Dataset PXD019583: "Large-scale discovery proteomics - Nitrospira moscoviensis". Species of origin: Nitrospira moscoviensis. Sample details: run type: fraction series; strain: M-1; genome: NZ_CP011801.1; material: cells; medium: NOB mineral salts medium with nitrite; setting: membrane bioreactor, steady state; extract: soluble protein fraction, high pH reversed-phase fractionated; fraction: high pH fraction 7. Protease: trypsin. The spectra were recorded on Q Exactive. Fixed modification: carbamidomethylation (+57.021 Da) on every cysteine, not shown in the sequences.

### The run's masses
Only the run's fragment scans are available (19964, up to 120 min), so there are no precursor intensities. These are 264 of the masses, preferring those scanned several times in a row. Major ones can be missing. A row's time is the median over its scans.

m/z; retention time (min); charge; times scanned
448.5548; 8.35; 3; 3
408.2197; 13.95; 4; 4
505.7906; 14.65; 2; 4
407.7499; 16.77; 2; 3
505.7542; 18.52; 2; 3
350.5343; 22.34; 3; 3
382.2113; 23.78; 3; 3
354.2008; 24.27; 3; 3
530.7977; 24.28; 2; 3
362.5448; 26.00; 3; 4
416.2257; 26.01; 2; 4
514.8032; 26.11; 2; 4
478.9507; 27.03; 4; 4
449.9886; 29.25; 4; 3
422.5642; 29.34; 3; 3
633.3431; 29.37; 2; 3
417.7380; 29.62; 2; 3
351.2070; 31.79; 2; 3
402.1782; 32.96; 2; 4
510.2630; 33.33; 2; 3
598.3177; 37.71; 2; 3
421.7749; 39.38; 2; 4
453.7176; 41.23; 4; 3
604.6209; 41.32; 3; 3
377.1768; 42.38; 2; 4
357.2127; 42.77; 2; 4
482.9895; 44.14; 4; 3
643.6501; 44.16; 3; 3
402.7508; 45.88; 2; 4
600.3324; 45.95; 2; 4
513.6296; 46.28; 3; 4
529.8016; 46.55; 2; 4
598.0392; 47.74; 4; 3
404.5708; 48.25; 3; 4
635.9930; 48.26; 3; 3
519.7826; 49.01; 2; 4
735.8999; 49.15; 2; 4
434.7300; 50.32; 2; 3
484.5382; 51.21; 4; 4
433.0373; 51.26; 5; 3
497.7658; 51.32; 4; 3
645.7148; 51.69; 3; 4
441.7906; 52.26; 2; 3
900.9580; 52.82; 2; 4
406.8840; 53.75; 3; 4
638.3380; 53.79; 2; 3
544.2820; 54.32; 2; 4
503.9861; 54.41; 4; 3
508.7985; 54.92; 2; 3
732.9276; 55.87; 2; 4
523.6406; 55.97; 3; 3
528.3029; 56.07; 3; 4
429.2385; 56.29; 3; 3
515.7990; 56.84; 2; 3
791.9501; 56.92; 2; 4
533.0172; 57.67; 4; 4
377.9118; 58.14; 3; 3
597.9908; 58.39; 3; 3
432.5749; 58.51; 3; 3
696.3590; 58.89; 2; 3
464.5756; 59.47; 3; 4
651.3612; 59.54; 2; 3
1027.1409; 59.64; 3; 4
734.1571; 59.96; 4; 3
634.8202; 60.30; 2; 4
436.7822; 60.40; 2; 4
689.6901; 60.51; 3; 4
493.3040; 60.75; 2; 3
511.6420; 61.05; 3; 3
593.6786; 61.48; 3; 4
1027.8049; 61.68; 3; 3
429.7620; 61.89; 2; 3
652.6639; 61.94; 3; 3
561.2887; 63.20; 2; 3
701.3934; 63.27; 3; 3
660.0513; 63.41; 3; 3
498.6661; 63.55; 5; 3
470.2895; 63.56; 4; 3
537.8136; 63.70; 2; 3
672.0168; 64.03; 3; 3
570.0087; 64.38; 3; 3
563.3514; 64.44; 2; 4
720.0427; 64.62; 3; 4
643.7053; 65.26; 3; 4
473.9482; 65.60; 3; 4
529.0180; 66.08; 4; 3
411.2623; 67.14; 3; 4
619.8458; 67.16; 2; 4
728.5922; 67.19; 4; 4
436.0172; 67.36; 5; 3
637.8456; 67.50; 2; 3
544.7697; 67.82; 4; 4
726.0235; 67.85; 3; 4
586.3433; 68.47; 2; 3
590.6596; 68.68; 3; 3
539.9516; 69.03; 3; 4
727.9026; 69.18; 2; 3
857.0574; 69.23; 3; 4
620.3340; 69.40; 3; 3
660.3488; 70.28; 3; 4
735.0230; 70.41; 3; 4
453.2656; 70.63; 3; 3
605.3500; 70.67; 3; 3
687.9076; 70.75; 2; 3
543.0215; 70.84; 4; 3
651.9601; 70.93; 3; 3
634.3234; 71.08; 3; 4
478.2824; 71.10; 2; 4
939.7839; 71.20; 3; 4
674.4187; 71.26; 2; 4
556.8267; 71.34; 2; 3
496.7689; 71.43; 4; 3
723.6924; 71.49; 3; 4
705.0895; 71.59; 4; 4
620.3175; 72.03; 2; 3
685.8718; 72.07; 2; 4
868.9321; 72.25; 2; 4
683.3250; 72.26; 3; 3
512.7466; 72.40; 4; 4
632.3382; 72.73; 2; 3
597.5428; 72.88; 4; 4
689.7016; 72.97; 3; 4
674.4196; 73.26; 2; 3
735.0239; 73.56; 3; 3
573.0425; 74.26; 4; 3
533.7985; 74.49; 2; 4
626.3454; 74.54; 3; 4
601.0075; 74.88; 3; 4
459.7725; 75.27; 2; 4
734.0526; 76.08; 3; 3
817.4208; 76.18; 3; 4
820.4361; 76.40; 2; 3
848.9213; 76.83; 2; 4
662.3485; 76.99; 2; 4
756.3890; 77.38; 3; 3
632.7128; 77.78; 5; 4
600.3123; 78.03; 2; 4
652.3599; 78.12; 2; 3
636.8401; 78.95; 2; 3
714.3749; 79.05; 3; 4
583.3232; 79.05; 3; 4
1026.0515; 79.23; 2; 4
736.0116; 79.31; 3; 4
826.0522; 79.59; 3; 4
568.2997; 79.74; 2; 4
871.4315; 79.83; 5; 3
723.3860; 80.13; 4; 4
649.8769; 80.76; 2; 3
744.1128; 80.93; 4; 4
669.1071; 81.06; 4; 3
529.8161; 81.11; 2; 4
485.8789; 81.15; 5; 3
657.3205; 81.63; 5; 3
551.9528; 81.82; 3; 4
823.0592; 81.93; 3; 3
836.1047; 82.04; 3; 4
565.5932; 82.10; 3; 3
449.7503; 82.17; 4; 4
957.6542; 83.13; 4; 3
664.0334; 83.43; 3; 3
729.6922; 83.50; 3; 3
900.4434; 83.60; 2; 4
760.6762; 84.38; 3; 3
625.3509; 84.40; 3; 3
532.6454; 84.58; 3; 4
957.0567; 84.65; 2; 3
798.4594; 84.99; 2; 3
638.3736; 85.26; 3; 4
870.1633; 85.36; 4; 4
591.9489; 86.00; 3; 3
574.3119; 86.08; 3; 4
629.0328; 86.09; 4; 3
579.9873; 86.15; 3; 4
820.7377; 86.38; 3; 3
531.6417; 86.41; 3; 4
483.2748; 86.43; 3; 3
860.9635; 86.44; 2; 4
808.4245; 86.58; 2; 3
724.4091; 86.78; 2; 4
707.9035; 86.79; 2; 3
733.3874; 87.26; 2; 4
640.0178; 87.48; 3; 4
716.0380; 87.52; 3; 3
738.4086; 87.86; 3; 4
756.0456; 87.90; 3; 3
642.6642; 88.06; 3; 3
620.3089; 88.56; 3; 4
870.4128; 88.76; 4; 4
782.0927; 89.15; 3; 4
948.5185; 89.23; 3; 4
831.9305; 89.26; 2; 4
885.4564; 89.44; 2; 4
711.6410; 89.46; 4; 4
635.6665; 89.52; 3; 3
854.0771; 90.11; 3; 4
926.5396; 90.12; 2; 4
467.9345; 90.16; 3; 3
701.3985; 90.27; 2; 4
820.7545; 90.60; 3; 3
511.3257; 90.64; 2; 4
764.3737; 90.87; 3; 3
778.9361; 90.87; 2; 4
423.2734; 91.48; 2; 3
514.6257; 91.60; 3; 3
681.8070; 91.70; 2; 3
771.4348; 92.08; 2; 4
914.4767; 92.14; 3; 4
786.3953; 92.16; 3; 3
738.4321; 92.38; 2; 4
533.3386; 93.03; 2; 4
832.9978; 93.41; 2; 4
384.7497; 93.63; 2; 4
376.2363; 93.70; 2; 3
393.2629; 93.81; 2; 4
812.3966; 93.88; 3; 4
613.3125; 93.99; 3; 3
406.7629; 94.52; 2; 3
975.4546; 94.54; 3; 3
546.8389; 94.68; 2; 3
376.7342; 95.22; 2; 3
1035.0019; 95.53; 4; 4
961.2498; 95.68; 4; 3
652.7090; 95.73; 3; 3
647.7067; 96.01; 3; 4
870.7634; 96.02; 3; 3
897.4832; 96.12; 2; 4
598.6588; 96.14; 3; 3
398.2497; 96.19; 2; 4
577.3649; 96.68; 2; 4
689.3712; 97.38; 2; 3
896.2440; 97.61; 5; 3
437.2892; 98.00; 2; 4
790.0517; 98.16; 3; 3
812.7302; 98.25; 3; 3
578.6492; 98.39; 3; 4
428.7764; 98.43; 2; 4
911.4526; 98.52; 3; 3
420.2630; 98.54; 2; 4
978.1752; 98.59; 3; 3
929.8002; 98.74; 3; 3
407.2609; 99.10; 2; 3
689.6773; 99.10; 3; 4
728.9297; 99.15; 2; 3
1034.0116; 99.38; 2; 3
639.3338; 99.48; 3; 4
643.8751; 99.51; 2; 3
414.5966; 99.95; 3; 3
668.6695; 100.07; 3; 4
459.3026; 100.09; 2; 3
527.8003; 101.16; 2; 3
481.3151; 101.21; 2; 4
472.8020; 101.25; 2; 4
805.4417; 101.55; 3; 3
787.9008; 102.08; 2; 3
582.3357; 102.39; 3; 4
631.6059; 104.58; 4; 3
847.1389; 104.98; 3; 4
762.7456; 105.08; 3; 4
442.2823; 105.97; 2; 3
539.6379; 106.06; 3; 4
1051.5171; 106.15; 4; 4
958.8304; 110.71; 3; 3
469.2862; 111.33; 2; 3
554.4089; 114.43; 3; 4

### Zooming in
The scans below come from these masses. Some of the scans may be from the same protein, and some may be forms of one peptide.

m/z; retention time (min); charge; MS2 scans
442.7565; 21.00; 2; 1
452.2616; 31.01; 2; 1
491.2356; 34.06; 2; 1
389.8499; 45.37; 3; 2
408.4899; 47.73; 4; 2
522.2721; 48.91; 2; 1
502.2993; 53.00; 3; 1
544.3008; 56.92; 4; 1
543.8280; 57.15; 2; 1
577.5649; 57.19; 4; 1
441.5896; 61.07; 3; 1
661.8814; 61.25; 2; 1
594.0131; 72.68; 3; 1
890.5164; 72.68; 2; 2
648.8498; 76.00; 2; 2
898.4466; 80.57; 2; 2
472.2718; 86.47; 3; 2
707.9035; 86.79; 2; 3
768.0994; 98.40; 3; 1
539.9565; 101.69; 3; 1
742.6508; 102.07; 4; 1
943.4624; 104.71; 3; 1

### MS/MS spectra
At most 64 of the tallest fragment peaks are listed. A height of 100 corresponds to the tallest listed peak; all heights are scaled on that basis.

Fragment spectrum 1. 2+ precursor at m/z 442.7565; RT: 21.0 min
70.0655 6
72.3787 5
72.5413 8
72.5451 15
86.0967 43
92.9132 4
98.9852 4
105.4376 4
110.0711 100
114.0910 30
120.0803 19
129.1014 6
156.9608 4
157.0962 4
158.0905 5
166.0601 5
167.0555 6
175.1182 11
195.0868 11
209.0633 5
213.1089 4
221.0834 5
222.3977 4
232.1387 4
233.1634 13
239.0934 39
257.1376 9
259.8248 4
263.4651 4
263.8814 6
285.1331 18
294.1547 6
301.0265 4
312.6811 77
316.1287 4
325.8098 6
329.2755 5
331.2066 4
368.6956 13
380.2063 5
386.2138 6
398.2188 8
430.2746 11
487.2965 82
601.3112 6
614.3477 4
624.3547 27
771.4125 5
Best match: IFHGVVGR
ID confidence: 0.99
Lower-ranked matches: none
Annotated peaks: imm. H 110.07, y5 487.30, y6(2+) 312.68, imm. L/I 86.10, y6 624.35, imm. F 120.08, internal FH 285.13, a2 233.16, internal HG 195.09, y1 175.12, y4 430.27, internal FH-CO 257.14, b3 398.22, internal HGV 294.15, y7(2+) 386.21, internal GV-CO 129.10, b3-H2O 380.21, y1-NH3 158.09, internal GV 157.10, y3 331.21, y2 232.14

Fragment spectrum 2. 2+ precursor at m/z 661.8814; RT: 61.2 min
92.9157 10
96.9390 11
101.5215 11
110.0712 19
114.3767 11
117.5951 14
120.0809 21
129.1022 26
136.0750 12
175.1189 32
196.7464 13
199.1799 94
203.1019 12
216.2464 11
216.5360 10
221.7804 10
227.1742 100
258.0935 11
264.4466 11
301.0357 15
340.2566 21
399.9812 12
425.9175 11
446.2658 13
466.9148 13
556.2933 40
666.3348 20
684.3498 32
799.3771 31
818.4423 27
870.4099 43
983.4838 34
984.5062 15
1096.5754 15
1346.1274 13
Best match: LLLLADQPFHR
ID confidence: 0.99
Lower-ranked matches: none
Annotated peaks: b2 227.17, a2 199.18, y7 870.41, y4 556.29, y8 983.48, y1 175.12, y5 684.35, y6 799.38, imm. F 120.08, b3 340.26, imm. H 110.07, y9 1096.58

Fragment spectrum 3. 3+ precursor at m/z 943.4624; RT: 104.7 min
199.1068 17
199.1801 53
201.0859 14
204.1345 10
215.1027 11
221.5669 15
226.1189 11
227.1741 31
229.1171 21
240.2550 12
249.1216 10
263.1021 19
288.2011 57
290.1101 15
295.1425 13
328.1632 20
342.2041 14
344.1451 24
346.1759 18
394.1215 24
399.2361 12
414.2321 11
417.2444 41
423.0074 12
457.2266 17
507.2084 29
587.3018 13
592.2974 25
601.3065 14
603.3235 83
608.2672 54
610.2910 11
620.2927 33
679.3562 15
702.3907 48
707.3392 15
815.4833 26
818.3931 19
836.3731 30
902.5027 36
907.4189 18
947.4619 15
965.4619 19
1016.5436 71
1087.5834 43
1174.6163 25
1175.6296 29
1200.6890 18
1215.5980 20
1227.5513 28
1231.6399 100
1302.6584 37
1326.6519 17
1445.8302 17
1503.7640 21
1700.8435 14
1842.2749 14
Best match: LLDDYPTFFDVEAAGSANSLVWELR
ID confidence: 0.99
Lower-ranked matches: none
Annotated peaks: y11 1231.64, y4 603.32, y8 1016.54, y2 288.20, internal PTFFD 608.27, a2 199.18, y5 702.39, y9 1087.58, y3 417.24, y12 1302.66, y7 902.50, b5 620.29, b2 227.17, internal LDDY 507.21, y10 isotope 1175.63, b10 1227.55, y6 815.48, y10 1174.62, a5 592.30, internal DDY 394.12, internal LDD 344.15, internal LD 229.12, internal PTF-H2O 328.16, internal FD 263.10, b8 965.46, b7 818.39, internal PTF 346.18, b4 457.23, internal PT 199.11, internal PTFFDV 707.34, internal EA 201.09, b3 342.20, internal FF 295.14, y3-H2O 399.24, internal NSLV 414.23, internal DV 215.10, internal TF 249.12

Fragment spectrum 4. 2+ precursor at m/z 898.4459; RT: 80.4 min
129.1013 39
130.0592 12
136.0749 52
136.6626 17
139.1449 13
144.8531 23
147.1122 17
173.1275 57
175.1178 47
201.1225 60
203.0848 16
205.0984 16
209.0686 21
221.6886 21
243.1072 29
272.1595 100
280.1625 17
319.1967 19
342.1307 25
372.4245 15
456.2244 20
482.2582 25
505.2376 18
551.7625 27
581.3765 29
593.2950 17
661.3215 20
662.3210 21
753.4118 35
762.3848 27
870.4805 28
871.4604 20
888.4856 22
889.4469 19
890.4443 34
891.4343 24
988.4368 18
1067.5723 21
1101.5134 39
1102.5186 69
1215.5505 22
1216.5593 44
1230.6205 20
Best match: SLAMYYSNLGTIYATK
ID confidence: 0.99
Lower-ranked matches: none
Annotated peaks: b3 272.16, b2 201.12, a2 173.13, imm. Y 136.07, y1-H2O 129.10, y7 753.41, y4 482.26, y10 1067.57, y11 1230.62, y3 319.20, prec-H2O(2+) 889.45, y1 147.11

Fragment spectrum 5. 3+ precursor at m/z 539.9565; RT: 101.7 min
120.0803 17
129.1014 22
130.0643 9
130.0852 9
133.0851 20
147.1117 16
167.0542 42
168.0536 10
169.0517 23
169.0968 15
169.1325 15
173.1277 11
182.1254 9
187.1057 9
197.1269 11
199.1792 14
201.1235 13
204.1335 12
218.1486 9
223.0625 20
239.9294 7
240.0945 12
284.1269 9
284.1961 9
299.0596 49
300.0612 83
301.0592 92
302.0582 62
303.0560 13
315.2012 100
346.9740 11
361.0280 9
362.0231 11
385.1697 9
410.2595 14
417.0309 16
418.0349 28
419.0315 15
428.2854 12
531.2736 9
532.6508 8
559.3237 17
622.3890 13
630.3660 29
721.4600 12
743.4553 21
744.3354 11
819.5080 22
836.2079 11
Best match: MDSVTVELLAMLPAK
ID confidence: 0.99
Lower-ranked matches: none
Annotated peaks: y3 315.20, y6 630.37, y1-H2O 129.10, y5 559.32, y1 147.11, y2-NH3 201.12, y4 428.29, y1-NH3 130.09, y2 218.15

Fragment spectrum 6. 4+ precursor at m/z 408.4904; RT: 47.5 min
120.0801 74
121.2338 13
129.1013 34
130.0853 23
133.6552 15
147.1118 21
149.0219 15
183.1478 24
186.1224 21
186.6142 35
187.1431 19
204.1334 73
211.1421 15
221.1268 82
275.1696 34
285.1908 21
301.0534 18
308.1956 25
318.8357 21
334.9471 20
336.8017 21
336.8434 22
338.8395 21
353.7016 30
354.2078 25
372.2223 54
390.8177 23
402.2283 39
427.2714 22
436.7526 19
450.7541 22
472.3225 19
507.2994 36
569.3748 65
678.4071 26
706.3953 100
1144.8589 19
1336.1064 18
Best match: LRDIAHPPLFVPAGK
ID confidence: 0.99
Lower-ranked matches: none
Annotated peaks: b6 706.40, imm. F 120.08, y2 204.13, y4 372.22, b7(2+) 402.23, b9(2+) 507.30, y4(2+) 186.61, y3 275.17, y1-H2O 129.10, b6(2+) 353.70, internal PPL 308.20, internal PL-CO 183.15, y1-NH3 130.09, b8(2+) 450.75, y2-H2O 186.12, y1 147.11, internal PL 211.14

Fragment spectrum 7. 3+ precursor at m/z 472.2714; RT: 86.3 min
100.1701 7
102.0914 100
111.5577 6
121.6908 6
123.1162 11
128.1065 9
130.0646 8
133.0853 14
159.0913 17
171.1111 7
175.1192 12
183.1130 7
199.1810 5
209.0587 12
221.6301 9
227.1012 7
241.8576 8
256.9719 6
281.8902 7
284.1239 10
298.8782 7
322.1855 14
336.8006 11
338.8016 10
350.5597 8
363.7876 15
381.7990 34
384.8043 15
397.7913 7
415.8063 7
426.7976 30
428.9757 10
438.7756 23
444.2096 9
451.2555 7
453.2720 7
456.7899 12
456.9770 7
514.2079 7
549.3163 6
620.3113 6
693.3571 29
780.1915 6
Best match: VGPELLIGSNIFR
ID confidence: 0.90
Lower-ranked matches: none
Annotated peaks: y6 693.36, y2 322.19, y1 175.12, y4 549.32

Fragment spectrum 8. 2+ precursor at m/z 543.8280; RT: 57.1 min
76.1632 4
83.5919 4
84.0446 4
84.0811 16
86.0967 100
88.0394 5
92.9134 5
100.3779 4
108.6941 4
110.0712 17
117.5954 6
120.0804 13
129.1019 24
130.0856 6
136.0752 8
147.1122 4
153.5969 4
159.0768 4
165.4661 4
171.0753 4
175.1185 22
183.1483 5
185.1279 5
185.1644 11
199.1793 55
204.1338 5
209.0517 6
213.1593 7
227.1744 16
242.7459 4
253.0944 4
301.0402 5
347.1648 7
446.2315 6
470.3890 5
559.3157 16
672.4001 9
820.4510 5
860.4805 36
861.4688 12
Best match: LLSTILVGDR
ID confidence: 0.99
Lower-ranked matches: none
Annotated peaks: imm. L/I 86.10, a2 199.18, y8 860.48, y1 175.12, b2 227.17, y5 559.32, internal LV-CO 185.16, y6 672.40, y3 347.16, internal LV 213.16, y4 446.23, imm. D 88.04

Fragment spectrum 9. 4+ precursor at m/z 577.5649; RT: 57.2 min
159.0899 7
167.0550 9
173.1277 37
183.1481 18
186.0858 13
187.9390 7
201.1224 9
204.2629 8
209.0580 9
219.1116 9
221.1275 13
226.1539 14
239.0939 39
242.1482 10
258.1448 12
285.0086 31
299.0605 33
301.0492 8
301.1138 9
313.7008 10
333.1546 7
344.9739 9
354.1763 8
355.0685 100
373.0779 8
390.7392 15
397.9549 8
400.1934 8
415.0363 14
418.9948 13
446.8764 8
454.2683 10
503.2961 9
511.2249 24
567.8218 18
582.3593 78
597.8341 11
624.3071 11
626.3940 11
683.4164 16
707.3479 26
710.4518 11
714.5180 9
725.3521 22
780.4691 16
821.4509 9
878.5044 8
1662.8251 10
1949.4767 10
Best match: TGSHQITIQFANADLKPPIQK
ID confidence: 0.90
Lower-ranked matches: none
Annotated peaks: y5 582.36, b7-H2O 707.35, b5 511.22, b7 725.35, y2-NH3 258.14, y11(2+) 597.83, b6 624.31, y6 710.45, internal NAD 301.11, b7-H2O(2+) 354.18, internal FAN 333.15

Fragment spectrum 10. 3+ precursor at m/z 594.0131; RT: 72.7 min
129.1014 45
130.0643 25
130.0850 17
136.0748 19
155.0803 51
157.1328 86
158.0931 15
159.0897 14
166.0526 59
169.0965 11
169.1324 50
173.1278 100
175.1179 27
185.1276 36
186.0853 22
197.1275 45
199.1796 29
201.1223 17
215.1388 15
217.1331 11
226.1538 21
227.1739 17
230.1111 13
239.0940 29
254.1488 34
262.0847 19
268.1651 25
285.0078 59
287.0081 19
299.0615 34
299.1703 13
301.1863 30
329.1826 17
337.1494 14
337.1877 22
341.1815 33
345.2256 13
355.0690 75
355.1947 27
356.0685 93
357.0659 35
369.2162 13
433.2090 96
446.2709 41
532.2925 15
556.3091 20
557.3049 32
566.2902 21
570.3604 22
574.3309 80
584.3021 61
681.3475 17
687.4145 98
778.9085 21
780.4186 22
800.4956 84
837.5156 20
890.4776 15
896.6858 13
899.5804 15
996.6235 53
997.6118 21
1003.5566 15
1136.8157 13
Best match: TVPGVTSAAPVILQTAVR
ID confidence: 0.99
Lower-ranked matches: none
Annotated peaks: a2 173.13, y6 687.41, y7 800.50, y5 574.33, y9 996.62, y4 446.27, internal VPG 254.15, y5-NH3 557.30, y1 175.12, b4 355.19, internal APV 268.17, b4-H2O 337.19, y5-H2O 556.31, b2 201.12, y8 899.58, y1-NH3 158.09, y3 345.23, internal SAA 230.11

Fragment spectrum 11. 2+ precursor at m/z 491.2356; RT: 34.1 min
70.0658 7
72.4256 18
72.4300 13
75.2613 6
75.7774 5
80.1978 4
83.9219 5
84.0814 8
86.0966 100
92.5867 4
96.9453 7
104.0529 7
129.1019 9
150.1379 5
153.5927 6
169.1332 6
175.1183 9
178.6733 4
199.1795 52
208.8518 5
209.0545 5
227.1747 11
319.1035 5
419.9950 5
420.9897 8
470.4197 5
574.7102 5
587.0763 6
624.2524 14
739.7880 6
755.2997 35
Best match: LIMGCTMR
ID confidence: 0.90
Lower-ranked matches: none
Annotated peaks: imm. L/I 86.10, a2 199.18, y6 755.30, y5 624.25, b2 227.17, y1 175.12, imm. M 104.05

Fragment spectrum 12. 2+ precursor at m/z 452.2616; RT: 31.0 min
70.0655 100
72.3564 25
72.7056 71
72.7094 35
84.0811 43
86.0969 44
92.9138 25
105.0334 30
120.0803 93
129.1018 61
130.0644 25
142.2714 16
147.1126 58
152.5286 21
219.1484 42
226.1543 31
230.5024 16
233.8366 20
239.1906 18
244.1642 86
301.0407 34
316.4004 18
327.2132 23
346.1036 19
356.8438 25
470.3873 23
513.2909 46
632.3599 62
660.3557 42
Best match: RAVWFPK
ID confidence: 0.98
Lower-ranked matches: none
Annotated peaks: imm. P 70.07, imm. F 120.08, y2 244.16, a5 632.36, y1-H2O 129.10, y1 147.11, b4 513.29, imm. K-NH3 84.08, b5 660.36, y2-H2O 226.15, b3 327.21

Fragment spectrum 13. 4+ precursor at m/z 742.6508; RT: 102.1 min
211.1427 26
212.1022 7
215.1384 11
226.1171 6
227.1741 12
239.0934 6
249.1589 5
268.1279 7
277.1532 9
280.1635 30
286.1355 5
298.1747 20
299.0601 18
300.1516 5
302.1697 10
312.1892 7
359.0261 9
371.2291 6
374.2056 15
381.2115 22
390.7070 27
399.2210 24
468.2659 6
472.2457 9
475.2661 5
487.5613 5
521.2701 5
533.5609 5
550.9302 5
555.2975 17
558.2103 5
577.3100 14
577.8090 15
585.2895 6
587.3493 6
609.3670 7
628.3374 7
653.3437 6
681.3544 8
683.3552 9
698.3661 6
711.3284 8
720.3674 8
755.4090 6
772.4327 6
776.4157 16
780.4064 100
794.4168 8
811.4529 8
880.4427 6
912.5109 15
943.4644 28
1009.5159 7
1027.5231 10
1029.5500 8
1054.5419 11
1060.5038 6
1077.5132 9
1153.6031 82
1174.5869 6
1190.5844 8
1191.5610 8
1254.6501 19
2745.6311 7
Best match: LLLDENLSEYLLPSITPLYPQSGHVR
ID confidence: 0.99
Lower-ranked matches: none
Annotated peaks: y7 780.41, y10 1153.60, internal LPS-H2O 280.16, y8 943.46, y7(2+) 390.71, internal LP 211.14, internal PSIT 399.22, internal LPS 298.17, y11 1254.65, y5 555.30, y14(2+) 776.42, internal PLY 374.21, y10(2+) isotope 577.81, y10(2+) 577.31, b2 227.17, internal IT 215.14, internal SIT 302.17, b9 1027.52, internal YL 277.15, y6 683.36, b7 811.45, b10 1190.58, b7-NH3 794.42, b9-H2O 1009.52, internal ITP 312.19, b6 698.37, internal PQ 226.12, y4 468.27, internal YL-CO 249.16

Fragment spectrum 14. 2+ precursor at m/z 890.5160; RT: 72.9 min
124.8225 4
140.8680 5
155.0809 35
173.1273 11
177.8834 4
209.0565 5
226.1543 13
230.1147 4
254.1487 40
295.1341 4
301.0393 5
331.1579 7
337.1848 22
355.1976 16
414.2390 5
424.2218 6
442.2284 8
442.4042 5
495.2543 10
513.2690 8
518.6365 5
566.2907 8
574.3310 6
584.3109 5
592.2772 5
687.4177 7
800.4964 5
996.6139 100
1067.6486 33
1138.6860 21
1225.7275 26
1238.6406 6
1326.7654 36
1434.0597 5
The same neutral mass as scan 10, in a different charge state and at about the same time. Recurring here: that scan's b4, y5, y6, y7 and y9.
Best match: TVPGVTSAAPVILQTAVR
ID confidence: 0.99
Lower-ranked matches: none
Annotated peaks: y9 996.61, internal VPG 254.15, y13 1326.77, internal PG 155.08, y10 1067.65, y12 1225.73, b4-H2O 337.18, y11 1138.69, b4 355.20, a2 173.13, internal PGVTSA 513.27, internal PGVTS 442.23, internal TSAA 331.16, y6 687.42, y5 574.33, y7 800.50, internal QT 230.11

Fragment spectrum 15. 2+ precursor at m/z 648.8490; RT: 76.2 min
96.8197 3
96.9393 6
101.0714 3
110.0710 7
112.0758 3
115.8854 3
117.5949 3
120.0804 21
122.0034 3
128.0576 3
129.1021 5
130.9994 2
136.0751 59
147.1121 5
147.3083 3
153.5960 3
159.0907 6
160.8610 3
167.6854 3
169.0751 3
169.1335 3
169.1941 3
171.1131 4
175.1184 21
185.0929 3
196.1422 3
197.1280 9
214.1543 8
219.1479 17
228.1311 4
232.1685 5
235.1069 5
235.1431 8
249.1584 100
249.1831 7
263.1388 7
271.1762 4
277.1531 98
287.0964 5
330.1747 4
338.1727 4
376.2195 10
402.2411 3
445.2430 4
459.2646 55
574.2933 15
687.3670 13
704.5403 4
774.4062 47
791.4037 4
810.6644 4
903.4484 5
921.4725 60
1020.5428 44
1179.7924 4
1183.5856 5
Best match: IYVFSLDGNLR
ID confidence: 0.99
Lower-ranked matches: none
Annotated peaks: a2 249.16, b2 277.15, y8 921.47, imm. Y 136.08, y4 459.26, y7 774.41, y9 1020.54, y1 175.12, imm. F 120.08, y5 574.29, y6 687.37, b3 376.22, internal YV-CO 235.14, internal YV 263.14, internal DGN 287.10, internal FS 235.11, internal NL 228.13, y2-NH3 271.18, y3 402.24

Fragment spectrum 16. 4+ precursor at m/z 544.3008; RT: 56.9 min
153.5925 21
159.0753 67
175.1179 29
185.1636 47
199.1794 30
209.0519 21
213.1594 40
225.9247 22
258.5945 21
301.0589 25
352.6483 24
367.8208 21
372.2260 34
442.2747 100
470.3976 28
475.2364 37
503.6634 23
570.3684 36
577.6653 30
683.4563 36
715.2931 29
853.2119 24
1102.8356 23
Best match: DATGVHDRPLVCAVLKPLGR
ID confidence: 0.90
Lower-ranked matches: none
Annotated peaks: y4 442.27, a2 159.08, internal LV-CO 185.16, internal LV 213.16, y6 683.46, y5 570.37, y15(3+) 577.67, y1 175.12

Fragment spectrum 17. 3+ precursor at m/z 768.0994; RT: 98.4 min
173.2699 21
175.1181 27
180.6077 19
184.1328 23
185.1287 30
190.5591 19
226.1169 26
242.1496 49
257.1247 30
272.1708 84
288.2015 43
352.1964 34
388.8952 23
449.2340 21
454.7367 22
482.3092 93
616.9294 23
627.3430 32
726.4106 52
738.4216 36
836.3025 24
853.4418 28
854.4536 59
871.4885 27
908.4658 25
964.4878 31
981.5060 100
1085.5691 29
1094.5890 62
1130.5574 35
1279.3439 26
Best match: DKQALAVLQQLLQDQQPLPR
ID confidence: 0.90
Lower-ranked matches: none
Annotated peaks: y8 981.51, y4 482.31, y2 272.17, y9 1094.59, b7 726.41, internal LQ 242.15, y6 738.42, b6 627.34, y8-NH3 964.49, internal AL 185.13, internal QQ 257.12, y7 853.44, y1 175.12, b2-H2O 226.12

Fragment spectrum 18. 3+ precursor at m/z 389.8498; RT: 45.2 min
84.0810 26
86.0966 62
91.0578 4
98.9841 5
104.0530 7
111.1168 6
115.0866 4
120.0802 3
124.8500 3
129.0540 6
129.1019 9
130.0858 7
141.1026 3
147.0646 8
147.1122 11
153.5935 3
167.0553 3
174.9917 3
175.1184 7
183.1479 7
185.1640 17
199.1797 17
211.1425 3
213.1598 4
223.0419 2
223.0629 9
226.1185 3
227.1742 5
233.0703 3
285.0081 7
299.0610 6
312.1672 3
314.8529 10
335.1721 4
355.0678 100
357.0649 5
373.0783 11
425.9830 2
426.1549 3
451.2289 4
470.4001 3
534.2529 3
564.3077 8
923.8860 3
Best match: no confident match

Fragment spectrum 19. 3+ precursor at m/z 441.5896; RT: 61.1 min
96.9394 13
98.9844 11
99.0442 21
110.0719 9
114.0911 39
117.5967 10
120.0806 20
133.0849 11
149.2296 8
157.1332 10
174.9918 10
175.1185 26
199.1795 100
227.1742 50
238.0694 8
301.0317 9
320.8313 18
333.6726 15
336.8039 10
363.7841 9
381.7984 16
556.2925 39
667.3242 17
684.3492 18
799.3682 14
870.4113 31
Same neutral mass as scan 2, at another charge and at about the same time. Recurring here: that scan's b2, y1, y4, y5, y6 and y7.
Best match: LLLLADQPFHR
ID confidence: 0.99
Lower-ranked matches: none
Annotated peaks: a2 199.18, b2 227.17, y4 556.29, y7 870.41, y1 175.12, imm. F 120.08, y5 684.35, y5-NH3 667.32, y6 799.37, imm. H 110.07

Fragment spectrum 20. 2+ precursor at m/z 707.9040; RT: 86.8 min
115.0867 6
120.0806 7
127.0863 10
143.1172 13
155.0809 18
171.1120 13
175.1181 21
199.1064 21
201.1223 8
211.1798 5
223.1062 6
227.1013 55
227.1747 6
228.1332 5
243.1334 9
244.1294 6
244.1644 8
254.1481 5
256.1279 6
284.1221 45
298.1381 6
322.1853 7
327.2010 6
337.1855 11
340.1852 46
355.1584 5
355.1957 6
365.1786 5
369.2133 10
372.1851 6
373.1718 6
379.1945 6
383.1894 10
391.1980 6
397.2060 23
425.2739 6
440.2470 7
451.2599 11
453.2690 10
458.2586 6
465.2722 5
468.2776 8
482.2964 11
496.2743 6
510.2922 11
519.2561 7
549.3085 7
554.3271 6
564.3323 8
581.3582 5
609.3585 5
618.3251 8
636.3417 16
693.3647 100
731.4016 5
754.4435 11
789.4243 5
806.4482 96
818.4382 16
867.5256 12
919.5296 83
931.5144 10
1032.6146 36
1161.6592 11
Same neutral mass as scan 7, at another charge. The peaks in common include scan 7's y1, y2, y4 and y6.
Best match: VGPELLIGSNIFR
ID confidence: 0.99
Lower-ranked matches: none
Annotated peaks: y6 693.36, y7 806.45, y8 919.53, internal PE 227.10, internal PEL 340.19, internal GPE 284.12, y9 1032.61, internal GPEL 397.21, y1 175.12, internal PE-CO 199.11, internal GP 155.08, y5 636.34, internal IG-CO 143.12, internal IG 171.11, y8-H2O(2+) 451.26, y10 1161.66, internal GP-CO 127.09, b4 383.19, internal PELL 453.27, internal EL 243.13, a5 468.28, y5-H2O 618.33, imm. F 120.08, y2 322.19, y4 549.31, internal LL 227.17, b5 496.27, a4 355.20, internal IGSN 372.19, b3 254.15, y7-NH3 789.42, internal NI 228.13, b6 609.36, b4-H2O 365.18

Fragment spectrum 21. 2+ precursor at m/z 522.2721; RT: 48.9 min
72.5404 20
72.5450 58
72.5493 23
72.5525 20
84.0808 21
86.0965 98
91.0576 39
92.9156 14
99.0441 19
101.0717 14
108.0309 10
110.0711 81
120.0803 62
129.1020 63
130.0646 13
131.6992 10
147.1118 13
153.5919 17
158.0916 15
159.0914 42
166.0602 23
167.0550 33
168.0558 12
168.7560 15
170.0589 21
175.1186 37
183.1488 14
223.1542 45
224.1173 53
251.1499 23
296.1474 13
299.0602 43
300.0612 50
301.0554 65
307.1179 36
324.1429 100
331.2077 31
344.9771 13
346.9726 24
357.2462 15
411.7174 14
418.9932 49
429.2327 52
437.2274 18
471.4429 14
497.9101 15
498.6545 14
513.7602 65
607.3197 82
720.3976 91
Best match: WHIFEGVR
ID confidence: 0.99
Lower-ranked matches: none
Annotated peaks: b2 324.14, imm. L/I 86.10, y6 720.40, y5 607.32, imm. H 110.07, prec-NH3(2+) 513.76, imm. F 120.08, y7(2+) 429.23, internal HI-CO 223.15, imm. W 159.09, y1 175.12, y3 331.21, internal HI 251.15, b3 437.23, y1-NH3 158.09, a2 296.15

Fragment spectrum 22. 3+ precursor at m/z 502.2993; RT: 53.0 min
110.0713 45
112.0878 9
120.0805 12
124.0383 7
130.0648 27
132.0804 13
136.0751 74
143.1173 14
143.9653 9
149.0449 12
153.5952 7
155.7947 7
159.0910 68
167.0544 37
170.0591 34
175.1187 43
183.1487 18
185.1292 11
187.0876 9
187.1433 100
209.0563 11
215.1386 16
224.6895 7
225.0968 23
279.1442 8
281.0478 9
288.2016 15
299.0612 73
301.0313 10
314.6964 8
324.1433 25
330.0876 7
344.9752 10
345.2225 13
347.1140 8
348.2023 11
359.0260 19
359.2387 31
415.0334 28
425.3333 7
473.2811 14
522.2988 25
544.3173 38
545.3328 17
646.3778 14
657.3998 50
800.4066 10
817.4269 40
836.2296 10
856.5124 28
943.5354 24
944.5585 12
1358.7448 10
Best match: TLPIHSPITGTVIR
ID confidence: 0.85
Lower-ranked matches: another sequence or form [0.15]
Annotated peaks: a2 187.14, imm. H 110.07, y1 175.12, b5-H2O 544.32, y8 856.51, y9 943.54, y5 545.33, b2 215.14, y2 288.20, y6 646.38, internal PIH 348.20, y6-H2O(2+) 314.70
Likely also present: WCLAQGLR (2+, m/z 502.26): y3 345.22, b2 347.11, y4 473.28, y6 657.40, y7 817.43

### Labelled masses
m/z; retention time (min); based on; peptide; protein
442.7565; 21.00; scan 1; IFHGVVGR; tolQ
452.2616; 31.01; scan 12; RAVWFPK; Radical SAM (Modular protein) (A0A0K2G7C9)
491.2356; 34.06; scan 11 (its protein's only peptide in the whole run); LIMGCTMR; Uncharacterized protein (A0A0K2GGG9) (rests on one peptide)
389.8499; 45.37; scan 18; unknown; -
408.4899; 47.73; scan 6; LRDIAHPPLFVPAGK; HlyC/CorC family transporter (A0A0K2GCM9)
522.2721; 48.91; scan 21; WHIFEGVR; Putative Efflux transporter, membrane fusion protein (A0A0K2GIH5)
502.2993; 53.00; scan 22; TLPIHSPITGTVIR; cebB
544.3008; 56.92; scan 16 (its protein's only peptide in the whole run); DATGVHDRPLVCAVLKPLGR; rlp (rests on one peptide)
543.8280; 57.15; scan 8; LLSTILVGDR; HlyC/CorC family transporter (A0A0K2GCM9)
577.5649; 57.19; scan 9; TGSHQITIQFANADLKPPIQK; secD
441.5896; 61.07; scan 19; LLLLADQPFHR; Putative Pytoene desaturase (A0A0K2GB88)
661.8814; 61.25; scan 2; LLLLADQPFHR; Putative Pytoene desaturase (A0A0K2GB88)
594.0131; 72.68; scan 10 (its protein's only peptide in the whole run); TVPGVTSAAPVILQTAVR; Putative ABC transporter, permease component (A0A0K2G8X3) (rests on one peptide)
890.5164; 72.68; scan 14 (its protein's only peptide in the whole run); TVPGVTSAAPVILQTAVR; Putative ABC transporter, permease component (A0A0K2G8X3) (rests on one peptide)
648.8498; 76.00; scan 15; IYVFSLDGNLR; HlyC/CorC family transporter (A0A0K2GCM9)
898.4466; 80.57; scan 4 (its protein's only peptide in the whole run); SLAMYYSNLGTIYATK; Uncharacterized protein (A0A0K2GHC3) (rests on one peptide)
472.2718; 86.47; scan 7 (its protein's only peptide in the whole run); VGPELLIGSNIFR; Uncharacterized protein (A0A0K2GII8) (rests on one peptide)
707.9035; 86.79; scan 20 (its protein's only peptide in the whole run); VGPELLIGSNIFR; Uncharacterized protein (A0A0K2GII8) (rests on one peptide)
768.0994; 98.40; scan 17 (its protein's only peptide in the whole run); DKQALAVLQQLLQDQQPLPR; HEAT repeat domain-containing protein (A0A0K2GAI1) (rests on one peptide)
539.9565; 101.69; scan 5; MDSVTVELLAMLPAK; tolQ
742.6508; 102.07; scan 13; LLLDENLSEYLLPSITPLYPQSGHVR; DUF5615 domain-containing protein (A0A0K2GGA5)
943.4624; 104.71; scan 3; LLDDYPTFFDVEAAGSANSLVWELR; secD

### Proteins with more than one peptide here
- Scans 1 and 5: 2 peptides of Protein TolQ (tolQ, A0A0K2GHI7). These scans cover residues 80-87 and 207-221 of its 231 residues.
- Scans 3 and 9: 2 peptides of Protein translocase subunit SecD (secD, A0A0K2GGE0). These scans cover residues 96-141 of its 547 residues.
- Scans 6, 8 and 15: 3 peptides of HlyC/CorC family transporter (NITMOv2_2300, A0A0K2GCM9). These scans cover residues 55-64, 207-217 and 265-279 of its 424 residues.